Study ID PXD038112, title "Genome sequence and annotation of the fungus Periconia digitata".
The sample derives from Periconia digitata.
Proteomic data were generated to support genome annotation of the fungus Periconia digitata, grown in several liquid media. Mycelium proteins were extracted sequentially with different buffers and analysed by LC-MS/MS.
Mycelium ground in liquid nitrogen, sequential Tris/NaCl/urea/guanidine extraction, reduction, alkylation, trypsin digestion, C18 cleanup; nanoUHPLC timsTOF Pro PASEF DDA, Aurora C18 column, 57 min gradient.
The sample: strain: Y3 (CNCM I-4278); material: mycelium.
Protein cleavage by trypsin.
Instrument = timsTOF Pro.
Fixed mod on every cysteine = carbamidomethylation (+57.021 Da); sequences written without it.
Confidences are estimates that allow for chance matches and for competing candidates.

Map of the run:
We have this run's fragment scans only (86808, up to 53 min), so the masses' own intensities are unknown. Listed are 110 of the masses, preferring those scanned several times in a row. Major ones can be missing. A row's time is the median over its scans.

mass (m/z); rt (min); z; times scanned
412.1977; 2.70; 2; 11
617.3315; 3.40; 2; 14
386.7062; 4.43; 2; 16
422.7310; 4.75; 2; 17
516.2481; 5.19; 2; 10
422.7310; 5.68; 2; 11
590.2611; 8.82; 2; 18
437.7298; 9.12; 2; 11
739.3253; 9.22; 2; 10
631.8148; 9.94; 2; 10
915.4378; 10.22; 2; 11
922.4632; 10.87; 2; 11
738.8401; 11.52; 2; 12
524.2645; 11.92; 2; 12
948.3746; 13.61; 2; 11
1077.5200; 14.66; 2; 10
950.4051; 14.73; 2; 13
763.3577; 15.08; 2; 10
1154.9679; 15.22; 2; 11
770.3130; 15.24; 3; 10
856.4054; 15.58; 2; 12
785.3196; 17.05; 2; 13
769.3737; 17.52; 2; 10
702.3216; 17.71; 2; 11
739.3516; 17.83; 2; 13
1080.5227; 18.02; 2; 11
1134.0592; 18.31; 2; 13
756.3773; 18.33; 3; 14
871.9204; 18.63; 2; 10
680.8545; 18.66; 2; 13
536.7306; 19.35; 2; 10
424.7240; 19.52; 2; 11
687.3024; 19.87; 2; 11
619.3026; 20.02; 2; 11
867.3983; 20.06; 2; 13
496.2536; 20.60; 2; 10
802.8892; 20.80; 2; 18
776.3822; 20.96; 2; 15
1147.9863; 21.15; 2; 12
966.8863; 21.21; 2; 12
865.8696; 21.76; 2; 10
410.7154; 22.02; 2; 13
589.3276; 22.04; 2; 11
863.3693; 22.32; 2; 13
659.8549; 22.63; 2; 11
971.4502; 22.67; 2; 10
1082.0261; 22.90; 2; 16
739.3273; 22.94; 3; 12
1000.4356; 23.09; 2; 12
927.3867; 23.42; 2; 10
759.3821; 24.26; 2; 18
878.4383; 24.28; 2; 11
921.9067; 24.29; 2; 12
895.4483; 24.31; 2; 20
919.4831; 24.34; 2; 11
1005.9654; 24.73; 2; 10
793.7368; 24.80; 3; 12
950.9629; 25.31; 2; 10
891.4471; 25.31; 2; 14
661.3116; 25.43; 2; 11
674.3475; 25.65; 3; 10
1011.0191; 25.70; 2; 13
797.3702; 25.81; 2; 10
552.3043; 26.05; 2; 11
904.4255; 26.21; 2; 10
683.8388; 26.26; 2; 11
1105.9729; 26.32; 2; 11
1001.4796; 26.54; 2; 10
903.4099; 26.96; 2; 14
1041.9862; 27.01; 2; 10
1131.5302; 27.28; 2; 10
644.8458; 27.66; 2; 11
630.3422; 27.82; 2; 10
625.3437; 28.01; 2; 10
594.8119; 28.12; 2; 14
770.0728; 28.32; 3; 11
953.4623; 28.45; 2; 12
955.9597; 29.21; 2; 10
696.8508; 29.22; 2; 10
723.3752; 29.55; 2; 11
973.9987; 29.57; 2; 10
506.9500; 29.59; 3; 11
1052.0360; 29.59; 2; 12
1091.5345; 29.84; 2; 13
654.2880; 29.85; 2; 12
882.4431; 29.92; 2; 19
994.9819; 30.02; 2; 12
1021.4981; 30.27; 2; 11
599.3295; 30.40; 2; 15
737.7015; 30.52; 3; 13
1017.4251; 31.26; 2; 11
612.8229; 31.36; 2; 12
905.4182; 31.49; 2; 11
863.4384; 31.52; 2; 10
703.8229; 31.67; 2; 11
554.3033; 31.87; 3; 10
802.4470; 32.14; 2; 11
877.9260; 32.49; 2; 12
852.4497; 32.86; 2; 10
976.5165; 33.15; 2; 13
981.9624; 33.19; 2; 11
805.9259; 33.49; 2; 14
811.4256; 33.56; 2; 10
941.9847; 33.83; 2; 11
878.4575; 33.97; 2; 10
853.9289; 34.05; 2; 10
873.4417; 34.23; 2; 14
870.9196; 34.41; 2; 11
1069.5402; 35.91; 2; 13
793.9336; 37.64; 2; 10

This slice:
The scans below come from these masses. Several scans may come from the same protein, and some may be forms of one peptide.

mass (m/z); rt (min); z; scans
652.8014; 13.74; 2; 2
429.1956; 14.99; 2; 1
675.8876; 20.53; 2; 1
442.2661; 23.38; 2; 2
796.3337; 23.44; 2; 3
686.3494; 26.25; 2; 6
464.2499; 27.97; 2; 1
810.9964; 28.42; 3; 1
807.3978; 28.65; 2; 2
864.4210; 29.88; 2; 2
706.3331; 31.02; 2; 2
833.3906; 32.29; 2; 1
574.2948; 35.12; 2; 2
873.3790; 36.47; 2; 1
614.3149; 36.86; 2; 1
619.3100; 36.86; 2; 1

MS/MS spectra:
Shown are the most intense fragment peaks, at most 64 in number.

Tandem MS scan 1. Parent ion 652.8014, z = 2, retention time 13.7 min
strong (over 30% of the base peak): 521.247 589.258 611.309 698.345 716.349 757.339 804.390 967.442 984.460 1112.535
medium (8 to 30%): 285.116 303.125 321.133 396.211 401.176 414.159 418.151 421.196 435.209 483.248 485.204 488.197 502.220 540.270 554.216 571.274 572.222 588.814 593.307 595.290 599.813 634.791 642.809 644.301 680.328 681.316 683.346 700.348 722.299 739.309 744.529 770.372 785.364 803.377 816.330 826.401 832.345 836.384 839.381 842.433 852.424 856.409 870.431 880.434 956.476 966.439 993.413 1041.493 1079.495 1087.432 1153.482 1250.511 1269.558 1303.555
Assignments:
* 321.133 = y4
* 716.349 = y8
* 803.377 = y9
* 303.125 = b3
* 502.220 = b6
* 589.258 = b7
* 757.339 = b9
* 870.431 = b10
* 984.460 = b11
* 1041.493 = b12
* 1112.535 = b13
* 418.151 = y5-NH3
* 698.345 = y8-H2O
* 785.364 = y9-H2O
* 856.409 = y10-H2O
* 285.116 = b3-H2O
* 414.159 = b5-NH3
* 485.204 = b6-NH3
* 572.222 = b7-NH3
* 852.424 = b10-H2O
* 966.439 = b11-H2O
* 967.442 = b11-NH3
* 842.433 = a10
* 644.301 = p-NH3²⁺
Best hit: TNSGAASPALNGASS
Match confidence: secure
From: Glycogen [starch] synthase (PDIGIT_LOCUS2589, A0A9W4U5D1)

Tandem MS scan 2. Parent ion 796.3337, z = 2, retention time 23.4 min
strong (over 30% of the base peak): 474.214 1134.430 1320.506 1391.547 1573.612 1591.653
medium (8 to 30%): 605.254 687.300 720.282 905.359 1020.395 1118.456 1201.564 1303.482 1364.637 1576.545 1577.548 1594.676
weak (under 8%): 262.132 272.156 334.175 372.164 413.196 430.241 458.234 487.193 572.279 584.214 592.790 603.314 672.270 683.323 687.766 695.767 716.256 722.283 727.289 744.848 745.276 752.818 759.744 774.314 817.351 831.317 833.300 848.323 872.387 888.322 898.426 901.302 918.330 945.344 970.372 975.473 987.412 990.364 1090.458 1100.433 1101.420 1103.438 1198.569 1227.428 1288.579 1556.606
Assignments:
* 474.214 = y4
* 605.254 = y5
* 720.282 = y6
* 905.359 = y8
* 1020.395 = y9
* 1134.430 = y10
* 1320.506 = y11
* 1391.547 = y12
* 752.818 = y13²⁺
* 272.156 = b3
* 458.234 = b4
* 572.279 = b5
* 687.300 = b6
* 872.387 = b8
* 987.412 = b9
* 1118.456 = b10
* 831.317 = y7-NH3
* 888.322 = y8-NH3
* 1303.482 = y11-NH3
* 687.766 = y12-NH3²⁺
* 727.289 = b7-NH3
* 970.372 = b9-NH3
* 1100.433 = b10-H2O
* 1101.420 = b10-NH3
* 430.241 = a4
* 1090.458 = a10
* 1591.653 = p
* 372.164 = internal AWN
* 487.193 = internal AWND
Best hit: SIAWNDGQDMPDDK
Match confidence: secure
From: Glycogen [starch] synthase (PDIGIT_LOCUS2589, A0A9W4U5D1)

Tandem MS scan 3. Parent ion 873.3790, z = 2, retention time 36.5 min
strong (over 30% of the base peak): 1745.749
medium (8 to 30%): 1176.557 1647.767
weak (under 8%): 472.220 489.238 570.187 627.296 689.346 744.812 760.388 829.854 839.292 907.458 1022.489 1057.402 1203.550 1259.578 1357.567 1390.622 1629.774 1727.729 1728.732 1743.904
Assignments:
* 489.238 = y4
* 689.346 = y6
* 760.388 = y7
* 907.458 = y8
* 1022.489 = y9
* 1176.557 = y11
* 1357.567 = y12
* 744.812 = y13²⁺
* 829.854 = y15²⁺
* 570.187 = b5
* 839.292 = b8
* 1057.402 = b10
* 1259.578 = y12-H3PO4
* 1390.622 = y13-H3PO4
* 472.220 = b5-H3PO4
* 1745.749 = p
Best hit: SGLMT[Phospho]PGDFASLQEGR
Match confidence: secure
From: Glycogen [starch] synthase (PDIGIT_LOCUS2589, A0A9W4U5D1)

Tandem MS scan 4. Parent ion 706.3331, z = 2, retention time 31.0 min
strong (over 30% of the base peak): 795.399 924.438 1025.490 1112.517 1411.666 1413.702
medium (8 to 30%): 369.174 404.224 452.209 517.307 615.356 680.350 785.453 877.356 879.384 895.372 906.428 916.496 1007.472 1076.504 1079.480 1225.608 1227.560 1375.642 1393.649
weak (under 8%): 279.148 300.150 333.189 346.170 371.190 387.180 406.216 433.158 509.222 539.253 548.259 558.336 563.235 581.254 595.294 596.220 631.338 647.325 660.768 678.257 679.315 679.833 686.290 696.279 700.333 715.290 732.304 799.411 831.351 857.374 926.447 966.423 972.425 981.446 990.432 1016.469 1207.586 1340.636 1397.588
Assignments:
* 333.189 = y2
* 404.224 = y3
* 517.307 = y4
* 795.399 = y6
* 924.438 = y7
* 1025.490 = y8
* 1112.517 = y9
* 1225.608 = y10
* 300.150 = b3
* 387.180 = b4
* 732.304 = b7
* 895.372 = b8
* 1079.480 = b10
* 906.428 = y7-H2O
* 1007.472 = y8-H2O
* 548.259 = y9-NH3²⁺
* 1207.586 = y10-H2O
* 369.174 = b4-H2O
* 877.356 = b8-H2O
* 990.432 = b9-H2O
* 1411.666 = p
Best hit: EGLSTEDYIAWK
Match confidence: secure
From: Glycogen [starch] synthase (PDIGIT_LOCUS2589, A0A9W4U5D1)

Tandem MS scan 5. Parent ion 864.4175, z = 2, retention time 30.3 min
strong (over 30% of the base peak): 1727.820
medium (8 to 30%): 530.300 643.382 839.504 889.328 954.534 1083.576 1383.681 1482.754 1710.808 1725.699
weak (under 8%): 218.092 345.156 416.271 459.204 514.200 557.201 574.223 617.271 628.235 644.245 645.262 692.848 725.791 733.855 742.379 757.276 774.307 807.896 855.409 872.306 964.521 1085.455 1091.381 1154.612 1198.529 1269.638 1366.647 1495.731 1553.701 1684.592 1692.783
Assignments:
* 530.300 = y4
* 643.382 = y5
* 839.504 = y7
* 954.534 = y8
* 1083.576 = y9
* 1154.612 = y10
* 1269.638 = y11
* 1383.681 = y12
* 1482.754 = y13
* 345.156 = b3
* 459.204 = b4
* 574.223 = b5
* 645.262 = b6
* 774.307 = b7
* 889.328 = b8
* 1085.455 = b10
* 1198.529 = b11
* 1553.701 = b14
* 1366.647 = y12-NH3
* 557.201 = b5-NH3
* 628.235 = b6-NH3
* 757.276 = b7-NH3
* 872.306 = b8-NH3
* 218.092 = a2
* 617.271 = a6
* 855.409 = p-H2O²⁺
* 1727.820 = p
Best hit: NMVNDAEDPVLNQIR
Match confidence: secure
From: Glycogen [starch] synthase (PDIGIT_LOCUS2589, A0A9W4U5D1)

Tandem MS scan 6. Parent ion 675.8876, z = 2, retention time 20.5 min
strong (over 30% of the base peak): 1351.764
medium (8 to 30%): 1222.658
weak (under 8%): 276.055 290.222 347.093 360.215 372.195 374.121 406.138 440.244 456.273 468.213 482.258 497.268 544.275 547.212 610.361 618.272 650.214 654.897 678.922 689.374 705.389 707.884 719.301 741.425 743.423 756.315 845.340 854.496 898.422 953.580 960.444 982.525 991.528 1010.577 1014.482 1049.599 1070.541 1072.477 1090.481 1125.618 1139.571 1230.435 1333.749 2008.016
Assignments:
* 360.215 = y3
* 741.425 = y7
* 854.496 = y8
* 953.580 = y9
* 1010.577 = y10
* 1125.618 = y11
* 1222.658 = y12
* 497.268 = b5
* 610.361 = b6
* 456.273 = y4-NH3
Best hit: KPDGVLPNGLNVK
Match confidence: probable
From: Glycogen [starch] synthase (PDIGIT_LOCUS2589, A0A9W4U5D1)

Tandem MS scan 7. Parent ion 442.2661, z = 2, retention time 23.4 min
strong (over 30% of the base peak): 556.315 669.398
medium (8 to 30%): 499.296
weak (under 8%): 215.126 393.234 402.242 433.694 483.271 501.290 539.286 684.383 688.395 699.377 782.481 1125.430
Assignments:
* 402.242 = y3
* 499.296 = y4
* 556.315 = y5
* 669.398 = y6
* 782.481 = y7
* 539.286 = y5-NH3
Best hit: TLLGPLNR
Match confidence: secure
From: Glycogen [starch] synthase (PDIGIT_LOCUS2589, A0A9W4U5D1)

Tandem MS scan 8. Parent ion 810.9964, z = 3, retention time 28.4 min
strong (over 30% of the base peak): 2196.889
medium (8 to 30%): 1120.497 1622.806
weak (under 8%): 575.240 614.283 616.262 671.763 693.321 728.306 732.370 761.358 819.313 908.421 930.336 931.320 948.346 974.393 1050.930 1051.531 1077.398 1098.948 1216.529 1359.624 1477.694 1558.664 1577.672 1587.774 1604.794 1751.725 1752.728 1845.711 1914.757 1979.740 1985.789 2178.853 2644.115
Assignments:
* 614.283 = y6
* 761.358 = y7
* 908.421 = y8
* 1120.497 = y10
* 1914.757 = y16
* 1985.789 = y17
* 2196.889 = y19
* 1098.948 = y19²⁺
* 616.262 = y11-H2O²⁺
* 2178.853 = y19-H2O
* 575.240 = internal PNAYE
Best hit: AYPNAYEEDEEPDFFGSHDAK
Match confidence: probable
From: Glycogen [starch] synthase (PDIGIT_LOCUS2589, A0A9W4U5D1)

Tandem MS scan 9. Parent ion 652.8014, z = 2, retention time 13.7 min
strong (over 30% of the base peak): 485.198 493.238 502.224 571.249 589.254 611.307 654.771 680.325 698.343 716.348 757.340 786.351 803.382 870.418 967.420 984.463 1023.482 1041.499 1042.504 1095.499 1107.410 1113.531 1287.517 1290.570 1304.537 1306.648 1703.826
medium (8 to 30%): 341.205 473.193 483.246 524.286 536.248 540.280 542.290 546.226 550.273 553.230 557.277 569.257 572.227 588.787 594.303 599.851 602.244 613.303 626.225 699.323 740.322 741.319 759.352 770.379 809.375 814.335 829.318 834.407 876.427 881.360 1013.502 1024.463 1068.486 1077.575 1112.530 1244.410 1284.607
The same precursor as scan 1 and at about the same time. Shared peaks include scan 1's b7, b9, b10, b11, b12, b13, y8 and y9.
Assignments:
* 716.348 = y8
* 803.382 = y9
* 502.224 = b6
* 589.254 = b7
* 757.340 = b9
* 870.418 = b10
* 984.463 = b11
* 1041.499 = b12
* 1112.530 = b13
* 698.343 = y8-H2O
* 699.323 = y8-NH3
* 786.351 = y9-NH3
* 485.198 = b6-NH3
* 571.249 = b7-H2O
* 572.227 = b7-NH3
* 740.322 = b9-NH3
* 967.420 = b11-NH3
* 1023.482 = b12-H2O
* 1024.463 = b12-NH3
* 1095.499 = b13-NH3
Best hit: TNSGAASPALNGASS
Match confidence: secure
From: Glycogen [starch] synthase (PDIGIT_LOCUS2589, A0A9W4U5D1)

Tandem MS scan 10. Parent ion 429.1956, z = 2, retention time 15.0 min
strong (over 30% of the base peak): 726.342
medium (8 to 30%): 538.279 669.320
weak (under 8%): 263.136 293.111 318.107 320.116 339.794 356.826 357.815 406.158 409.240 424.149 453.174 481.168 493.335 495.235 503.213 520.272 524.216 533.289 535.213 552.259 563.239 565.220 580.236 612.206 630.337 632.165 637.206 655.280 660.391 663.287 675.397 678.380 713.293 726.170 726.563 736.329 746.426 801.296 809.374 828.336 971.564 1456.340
Assignments:
* 409.240 = y3
* 538.279 = y4
* 669.320 = y5
* 726.342 = y6
* 612.206 = b5
* 520.272 = y4-H2O
* 263.136 = internal YV
* 293.111 = internal EY
* 318.107 = internal GME
* 424.149 = internal MEY
* 481.168 = internal GMEY
Best hit: MGMEYVK
Match confidence: secure
From: Glycogen [starch] synthase (PDIGIT_LOCUS2589, A0A9W4U5D1)

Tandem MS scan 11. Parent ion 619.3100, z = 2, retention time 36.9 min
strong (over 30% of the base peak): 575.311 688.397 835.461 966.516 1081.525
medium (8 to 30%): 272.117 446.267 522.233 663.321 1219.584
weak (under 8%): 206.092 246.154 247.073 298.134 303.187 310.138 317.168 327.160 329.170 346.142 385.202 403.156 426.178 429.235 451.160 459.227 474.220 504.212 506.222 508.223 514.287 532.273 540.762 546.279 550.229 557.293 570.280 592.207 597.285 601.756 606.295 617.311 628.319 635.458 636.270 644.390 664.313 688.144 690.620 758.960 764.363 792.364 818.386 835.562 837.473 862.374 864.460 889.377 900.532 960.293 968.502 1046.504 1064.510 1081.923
Assignments:
* 246.154 = y2
* 446.267 = y4
* 575.311 = y5
* 688.397 = y6
* 835.461 = y7
* 966.516 = y8
* 1081.525 = y9
* 272.117 = b3
* 403.156 = b4
* 550.229 = b5
* 663.321 = b6
* 792.364 = b7
* 429.235 = y4-NH3
* 557.293 = y5-H2O
* 1064.510 = y9-NH3
* 532.273 = y9-H2O²⁺
* 522.233 = a5
* 764.363 = a7
* 247.073 = internal DM
* 346.142 = internal VDM
Best hit: GVDMFIESLAR
Match confidence: secure
From: Glycogen [starch] synthase (PDIGIT_LOCUS2589, A0A9W4U5D1)

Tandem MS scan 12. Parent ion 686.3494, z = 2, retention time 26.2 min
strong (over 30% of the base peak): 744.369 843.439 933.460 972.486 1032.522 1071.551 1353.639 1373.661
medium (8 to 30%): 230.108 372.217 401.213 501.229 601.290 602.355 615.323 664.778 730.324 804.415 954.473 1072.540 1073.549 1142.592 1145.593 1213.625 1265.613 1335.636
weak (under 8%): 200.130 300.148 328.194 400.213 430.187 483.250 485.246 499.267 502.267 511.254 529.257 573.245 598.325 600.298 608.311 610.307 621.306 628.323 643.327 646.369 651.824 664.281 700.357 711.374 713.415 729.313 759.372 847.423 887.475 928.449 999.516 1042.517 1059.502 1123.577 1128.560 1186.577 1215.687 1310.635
Assignments:
* 615.323 = y5
* 744.369 = y6
* 843.439 = y7
* 972.486 = y8
* 1071.551 = y9
* 1142.592 = y10
* 1213.625 = y11
* 230.108 = b3
* 400.213 = b5
* 529.257 = b6
* 628.323 = b7
* 999.516 = b10
* 1128.560 = b11
* 954.473 = y8-H2O
* 598.325 = y11-H2O²⁺
* 511.254 = b6-H2O
* 610.307 = b7-H2O
Best hit: ASAAVEVEELEPK
Match confidence: secure
From: Glycogen [starch] synthase (PDIGIT_LOCUS2589, A0A9W4U5D1)

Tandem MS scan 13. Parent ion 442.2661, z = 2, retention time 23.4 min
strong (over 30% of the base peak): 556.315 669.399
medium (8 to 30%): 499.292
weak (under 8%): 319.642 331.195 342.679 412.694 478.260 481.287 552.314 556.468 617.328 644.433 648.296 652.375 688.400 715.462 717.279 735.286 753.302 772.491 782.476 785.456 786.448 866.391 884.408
Same precursor as scan 7 and at about the same time. Shared peaks include scan 7's y4, y5, y6 and y7.
Assignments:
* 499.292 = y4
* 556.315 = y5
* 669.399 = y6
* 782.476 = y7
* 481.287 = y4-H2O
* 652.375 = y6-NH3
Best hit: TLLGPLNR
Match confidence: secure
From: Glycogen [starch] synthase (PDIGIT_LOCUS2589, A0A9W4U5D1)

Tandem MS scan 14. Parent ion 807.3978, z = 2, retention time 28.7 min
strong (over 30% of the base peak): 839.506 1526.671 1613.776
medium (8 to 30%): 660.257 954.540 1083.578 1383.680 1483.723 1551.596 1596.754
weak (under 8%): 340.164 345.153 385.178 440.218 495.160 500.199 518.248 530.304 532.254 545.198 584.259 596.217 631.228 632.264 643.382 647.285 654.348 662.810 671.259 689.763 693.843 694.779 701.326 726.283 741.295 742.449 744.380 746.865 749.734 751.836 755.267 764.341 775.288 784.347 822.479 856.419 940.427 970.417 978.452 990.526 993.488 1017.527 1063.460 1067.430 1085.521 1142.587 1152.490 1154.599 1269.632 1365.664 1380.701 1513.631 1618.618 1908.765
Compared with scan 5, the neutral mass is about 114.04 Da lighter. Shared peaks include scan 5's y4, y5, y7, y8, y9, y10, y11 and y12. Shifted by that mass: that scan's b7 to 660.257 (b6 here), b8 to 775.288 (b7 here).
Assignments:
* 530.304 = y4
* 643.382 = y5
* 742.449 = y6
* 839.506 = y7
* 954.540 = y8
* 1083.578 = y9
* 1154.599 = y10
* 1269.632 = y11
* 1383.680 = y12
* 345.153 = b3
* 660.257 = b6
* 775.288 = b7
* 822.479 = y7-NH3
* 1365.664 = y12-H2O
* 632.264 = a6
* 1613.776 = p
Best hit: MVNDAEDPVLNQIR
Match confidence: secure
From: Glycogen [starch] synthase (PDIGIT_LOCUS2589, A0A9W4U5D1)

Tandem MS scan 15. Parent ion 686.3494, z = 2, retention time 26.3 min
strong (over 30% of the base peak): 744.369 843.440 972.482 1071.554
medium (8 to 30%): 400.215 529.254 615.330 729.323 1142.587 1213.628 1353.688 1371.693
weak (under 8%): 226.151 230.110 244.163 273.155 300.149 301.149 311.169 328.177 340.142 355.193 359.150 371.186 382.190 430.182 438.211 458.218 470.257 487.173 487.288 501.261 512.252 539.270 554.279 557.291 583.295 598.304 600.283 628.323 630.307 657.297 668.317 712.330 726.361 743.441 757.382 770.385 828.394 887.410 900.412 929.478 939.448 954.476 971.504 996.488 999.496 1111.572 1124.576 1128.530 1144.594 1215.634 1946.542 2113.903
Same precursor as scan 12 and at about the same time. Shared peaks include that scan's b10, y5, y6, y7, y8, y9, y10 and y11.
Assignments:
* 244.163 = y2
* 615.330 = y5
* 744.369 = y6
* 843.440 = y7
* 972.482 = y8
* 1071.554 = y9
* 1142.587 = y10
* 1213.628 = y11
* 230.110 = b3
* 301.149 = b4
* 400.215 = b5
* 529.254 = b6
* 628.323 = b7
* 757.382 = b8
* 999.496 = b10
* 1128.530 = b11
* 226.151 = y2-H2O
* 355.193 = y3-H2O
* 598.304 = y5-NH3
* 726.361 = y6-H2O
* 954.476 = y8-H2O
* 1124.576 = y10-H2O
* 273.155 = a4
* 501.261 = a6
* 971.504 = a10
* 1371.693 = p
Best hit: ASAAVEVEELEPK
Match confidence: secure
From: Glycogen [starch] synthase (PDIGIT_LOCUS2589, A0A9W4U5D1)

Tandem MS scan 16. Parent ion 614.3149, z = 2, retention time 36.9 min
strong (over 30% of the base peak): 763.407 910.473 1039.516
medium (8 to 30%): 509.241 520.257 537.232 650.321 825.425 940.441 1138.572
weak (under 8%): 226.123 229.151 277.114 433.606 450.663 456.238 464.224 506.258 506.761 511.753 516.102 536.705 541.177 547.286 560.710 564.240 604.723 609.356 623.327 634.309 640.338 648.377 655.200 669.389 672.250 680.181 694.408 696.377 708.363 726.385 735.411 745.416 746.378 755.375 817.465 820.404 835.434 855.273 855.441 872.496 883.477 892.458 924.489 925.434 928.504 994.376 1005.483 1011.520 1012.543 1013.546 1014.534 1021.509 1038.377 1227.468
Assignments:
* 1013.546 = y9
* 537.232 = b5
* 650.321 = b6
* 763.407 = b7
* 910.473 = b8
* 1039.516 = b9
* 520.257 = b9²⁺
* 1138.572 = b10
* 924.489 = y8-H2O
* 746.378 = b7-NH3
* 892.458 = b8-H2O
* 1021.509 = b9-H2O
* 511.753 = b9-NH3²⁺
* 509.241 = a5
* 735.411 = a7
* 1011.520 = a9
* 277.114 = internal FE
Best hit: DVANHLLFEVA
Match confidence: secure
From: Glycogen [starch] synthase (PDIGIT_LOCUS2589, A0A9W4U5D1)

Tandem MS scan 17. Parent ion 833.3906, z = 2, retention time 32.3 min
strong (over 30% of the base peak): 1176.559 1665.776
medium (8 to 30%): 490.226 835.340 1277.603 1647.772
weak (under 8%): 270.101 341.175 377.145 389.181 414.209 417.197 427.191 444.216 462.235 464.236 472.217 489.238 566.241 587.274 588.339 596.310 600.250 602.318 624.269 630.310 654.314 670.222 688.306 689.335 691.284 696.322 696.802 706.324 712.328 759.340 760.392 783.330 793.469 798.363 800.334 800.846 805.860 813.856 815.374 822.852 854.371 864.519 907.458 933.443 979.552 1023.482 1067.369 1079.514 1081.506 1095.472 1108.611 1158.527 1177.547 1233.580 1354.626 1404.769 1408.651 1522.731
Against scan 3, the neutral mass is about 79.98 Da lighter. The peaks in common include scan 3's y4, y7, y8 and y11. Shifted by that mass: scan 3's y12 to 1277.603.
Assignments:
* 489.238 = y4
* 602.318 = y5
* 760.392 = y7
* 907.458 = y8
* 1079.514 = y10
* 1176.559 = y11
* 1277.603 = y12
* 1408.651 = y13
* 389.181 = b4
* 490.226 = b5
* 587.274 = b6
* 759.340 = b8
* 1177.547 = b12
* 1158.527 = y11-H2O
* 630.310 = y12-H2O²⁺
* 696.322 = y13-NH3²⁺
* 472.217 = b5-H2O
* 462.235 = a5
* 1665.776 = p
Best hit: SGLMTPGDFASLQEGR
Match confidence: secure
From: Glycogen [starch] synthase (PDIGIT_LOCUS2589, A0A9W4U5D1)

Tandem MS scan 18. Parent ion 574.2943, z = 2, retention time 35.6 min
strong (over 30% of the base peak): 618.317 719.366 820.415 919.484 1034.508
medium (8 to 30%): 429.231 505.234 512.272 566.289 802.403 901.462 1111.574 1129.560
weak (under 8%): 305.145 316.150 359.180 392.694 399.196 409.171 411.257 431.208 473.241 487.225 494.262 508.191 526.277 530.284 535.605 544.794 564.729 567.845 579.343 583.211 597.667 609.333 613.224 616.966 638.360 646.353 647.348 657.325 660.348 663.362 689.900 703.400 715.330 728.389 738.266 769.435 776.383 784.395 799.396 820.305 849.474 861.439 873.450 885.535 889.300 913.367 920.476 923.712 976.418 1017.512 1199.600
Assignments:
* 505.234 = y4
* 618.317 = y5
* 719.366 = y6
* 820.415 = y7
* 919.484 = y8
* 1034.508 = y9
* 429.231 = b4
* 530.284 = b5
* 487.225 = y4-H2O
* 802.403 = y7-H2O
* 901.462 = y8-H2O
* 512.272 = b5-H2O
* 316.150 = internal DVT
Best hit: IDVTTIFTTH
Match confidence: secure
From: Glycogen [starch] synthase (PDIGIT_LOCUS2589, A0A9W4U5D1)

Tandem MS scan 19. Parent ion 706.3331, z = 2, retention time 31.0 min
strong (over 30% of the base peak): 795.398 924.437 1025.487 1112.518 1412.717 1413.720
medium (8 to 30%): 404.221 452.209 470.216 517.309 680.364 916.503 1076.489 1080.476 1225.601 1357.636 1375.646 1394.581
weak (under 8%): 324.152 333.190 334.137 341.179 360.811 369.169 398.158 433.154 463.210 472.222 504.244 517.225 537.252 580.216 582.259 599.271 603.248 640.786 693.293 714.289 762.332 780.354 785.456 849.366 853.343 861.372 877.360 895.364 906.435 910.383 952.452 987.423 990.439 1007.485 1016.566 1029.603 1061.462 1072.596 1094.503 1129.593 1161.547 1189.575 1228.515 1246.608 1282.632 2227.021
The same precursor as scan 4 and at about the same time. The peaks in common include scan 4's b8, y2, y4, y6, y7, y8, y9 and y10.
Assignments:
* 333.190 = y2
* 517.309 = y4
* 795.398 = y6
* 924.437 = y7
* 1025.487 = y8
* 1112.518 = y9
* 1225.601 = y10
* 1282.632 = y11
* 895.364 = b8
* 906.435 = y7-H2O
* 1007.485 = y8-H2O
* 504.244 = y8-H2O²⁺
* 1094.503 = y9-H2O
* 470.216 = b5-H2O
* 714.289 = b7-H2O
* 990.439 = b9-H2O
* 1061.462 = b10-H2O
* 433.154 = internal STED
Best hit: EGLSTEDYIAWK
Match confidence: secure
From: Glycogen [starch] synthase (PDIGIT_LOCUS2589, A0A9W4U5D1)

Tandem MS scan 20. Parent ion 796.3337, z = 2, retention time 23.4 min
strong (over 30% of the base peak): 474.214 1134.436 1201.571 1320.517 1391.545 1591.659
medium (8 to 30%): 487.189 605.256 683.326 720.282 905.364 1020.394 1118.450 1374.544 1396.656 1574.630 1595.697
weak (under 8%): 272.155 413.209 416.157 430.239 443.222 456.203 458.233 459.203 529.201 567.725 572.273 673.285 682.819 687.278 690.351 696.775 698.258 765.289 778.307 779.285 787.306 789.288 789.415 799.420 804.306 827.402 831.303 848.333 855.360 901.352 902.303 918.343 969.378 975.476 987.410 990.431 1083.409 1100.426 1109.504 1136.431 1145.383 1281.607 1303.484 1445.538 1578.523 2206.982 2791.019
The same precursor as scan 2 and at about the same time. Recurring here: scan 2's y4, y5, y6, y8, y9, y10, y11 and y12.
Assignments:
* 474.214 = y4
* 605.256 = y5
* 720.282 = y6
* 848.333 = y7
* 905.364 = y8
* 1020.394 = y9
* 1134.436 = y10
* 567.725 = y10²⁺
* 1320.517 = y11
* 1391.545 = y12
* 272.155 = b3
* 458.233 = b4
* 572.273 = b5
* 987.410 = b9
* 1118.450 = b10
* 1445.538 = b13
* 456.203 = y4-H2O
* 831.303 = y7-NH3
* 416.157 = y7-NH3²⁺
* 1303.484 = y11-NH3
* 1374.544 = y12-NH3
* 687.278 = y12-H2O²⁺
* 855.360 = b8-NH3
* 1100.426 = b10-H2O
* 430.239 = a4
* 1591.659 = p
* 487.189 = internal AWND
Best hit: SIAWNDGQDMPDDK
Match confidence: secure
From: Glycogen [starch] synthase (PDIGIT_LOCUS2589, A0A9W4U5D1)

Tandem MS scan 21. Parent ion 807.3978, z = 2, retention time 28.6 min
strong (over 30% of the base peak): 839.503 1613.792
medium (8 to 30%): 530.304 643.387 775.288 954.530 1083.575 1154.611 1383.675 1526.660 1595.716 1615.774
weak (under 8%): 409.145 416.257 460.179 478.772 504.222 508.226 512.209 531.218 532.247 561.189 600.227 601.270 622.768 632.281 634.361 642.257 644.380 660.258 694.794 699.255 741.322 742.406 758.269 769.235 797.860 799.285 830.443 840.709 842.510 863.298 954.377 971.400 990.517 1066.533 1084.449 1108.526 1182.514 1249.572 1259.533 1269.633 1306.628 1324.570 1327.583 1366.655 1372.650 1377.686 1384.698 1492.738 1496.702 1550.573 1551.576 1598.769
The same precursor as scan 14 and at about the same time. The peaks in common include scan 14's y4, y5, y7, y8, y9, y10, y11 and y12.
Assignments:
* 416.257 = y3
* 530.304 = y4
* 643.387 = y5
* 839.503 = y7
* 954.530 = y8
* 1083.575 = y9
* 1154.611 = y10
* 1269.633 = y11
* 1383.675 = y12
* 460.179 = b4
* 531.218 = b5
* 660.258 = b6
* 775.288 = b7
* 971.400 = b9
* 1066.533 = y9-NH3
* 1366.655 = y12-NH3
* 642.257 = b6-H2O
* 758.269 = b7-NH3
* 954.377 = b9-NH3
* 1613.792 = p
Best hit: MVNDAEDPVLNQIR
Match confidence: secure
From: Glycogen [starch] synthase (PDIGIT_LOCUS2589, A0A9W4U5D1)

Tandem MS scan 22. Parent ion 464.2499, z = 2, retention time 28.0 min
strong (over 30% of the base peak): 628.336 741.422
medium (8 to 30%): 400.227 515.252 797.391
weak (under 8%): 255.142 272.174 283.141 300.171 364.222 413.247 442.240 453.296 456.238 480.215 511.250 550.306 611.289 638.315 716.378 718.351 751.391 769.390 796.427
Assignments:
* 272.174 = y2
* 400.227 = y4
* 515.252 = y5
* 628.336 = y6
* 741.422 = y7
* 300.171 = b2
* 413.247 = b3
* 255.142 = y2-NH3
* 638.315 = b6-H2O
Best hit: WLIDGAPR
Match confidence: secure
From: Glycogen [starch] synthase (PDIGIT_LOCUS2589, A0A9W4U5D1)

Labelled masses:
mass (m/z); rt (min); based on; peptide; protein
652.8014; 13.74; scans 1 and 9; TNSGAASPALNGASS; Glycogen [starch] synthase (A0A9W4U5D1)
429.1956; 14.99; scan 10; MGMEYVK; Glycogen [starch] synthase (A0A9W4U5D1)
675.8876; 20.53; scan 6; KPDGVLPNGLNVK; Glycogen [starch] synthase (A0A9W4U5D1)
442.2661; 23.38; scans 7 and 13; TLLGPLNR; Glycogen [starch] synthase (A0A9W4U5D1)
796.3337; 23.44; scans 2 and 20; SIAWNDGQDMPDDK; Glycogen [starch] synthase (A0A9W4U5D1)
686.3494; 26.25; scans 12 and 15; ASAAVEVEELEPK; Glycogen [starch] synthase (A0A9W4U5D1)
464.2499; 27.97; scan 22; WLIDGAPR; Glycogen [starch] synthase (A0A9W4U5D1)
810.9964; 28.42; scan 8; AYPNAYEEDEEPDFFGSHDAK; Glycogen [starch] synthase (A0A9W4U5D1)
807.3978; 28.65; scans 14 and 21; MVNDAEDPVLNQIR; Glycogen [starch] synthase (A0A9W4U5D1)
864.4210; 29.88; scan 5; NMVNDAEDPVLNQIR; Glycogen [starch] synthase (A0A9W4U5D1)
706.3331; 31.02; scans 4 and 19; EGLSTEDYIAWK; Glycogen [starch] synthase (A0A9W4U5D1)
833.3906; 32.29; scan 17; SGLMTPGDFASLQEGR; Glycogen [starch] synthase (A0A9W4U5D1)
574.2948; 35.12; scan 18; IDVTTIFTTH; Glycogen [starch] synthase (A0A9W4U5D1)
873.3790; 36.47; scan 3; SGLMT[Phospho]PGDFASLQEGR; Glycogen [starch] synthase (A0A9W4U5D1)
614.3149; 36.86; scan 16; DVANHLLFEVA; Glycogen [starch] synthase (A0A9W4U5D1)
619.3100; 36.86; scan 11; GVDMFIESLAR; Glycogen [starch] synthase (A0A9W4U5D1)

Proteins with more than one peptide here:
- Scans 1, 2, 3, 4, 5, 6, 7, 8, 9, 10, 11, 12, 13, 14, 15, 16, 17, 18, 19, 20, 21 and 22: 15 peptides of Glycogen [starch] synthase (PDIGIT_LOCUS2589, A0A9W4U5D1). These scans cover residues 7-17, 47-67, 90-97, 179-188, 256-268, 321-331, 391-404, 434-448, 588-594, 603-623, 638-665 and 687-701 of its 701 residues.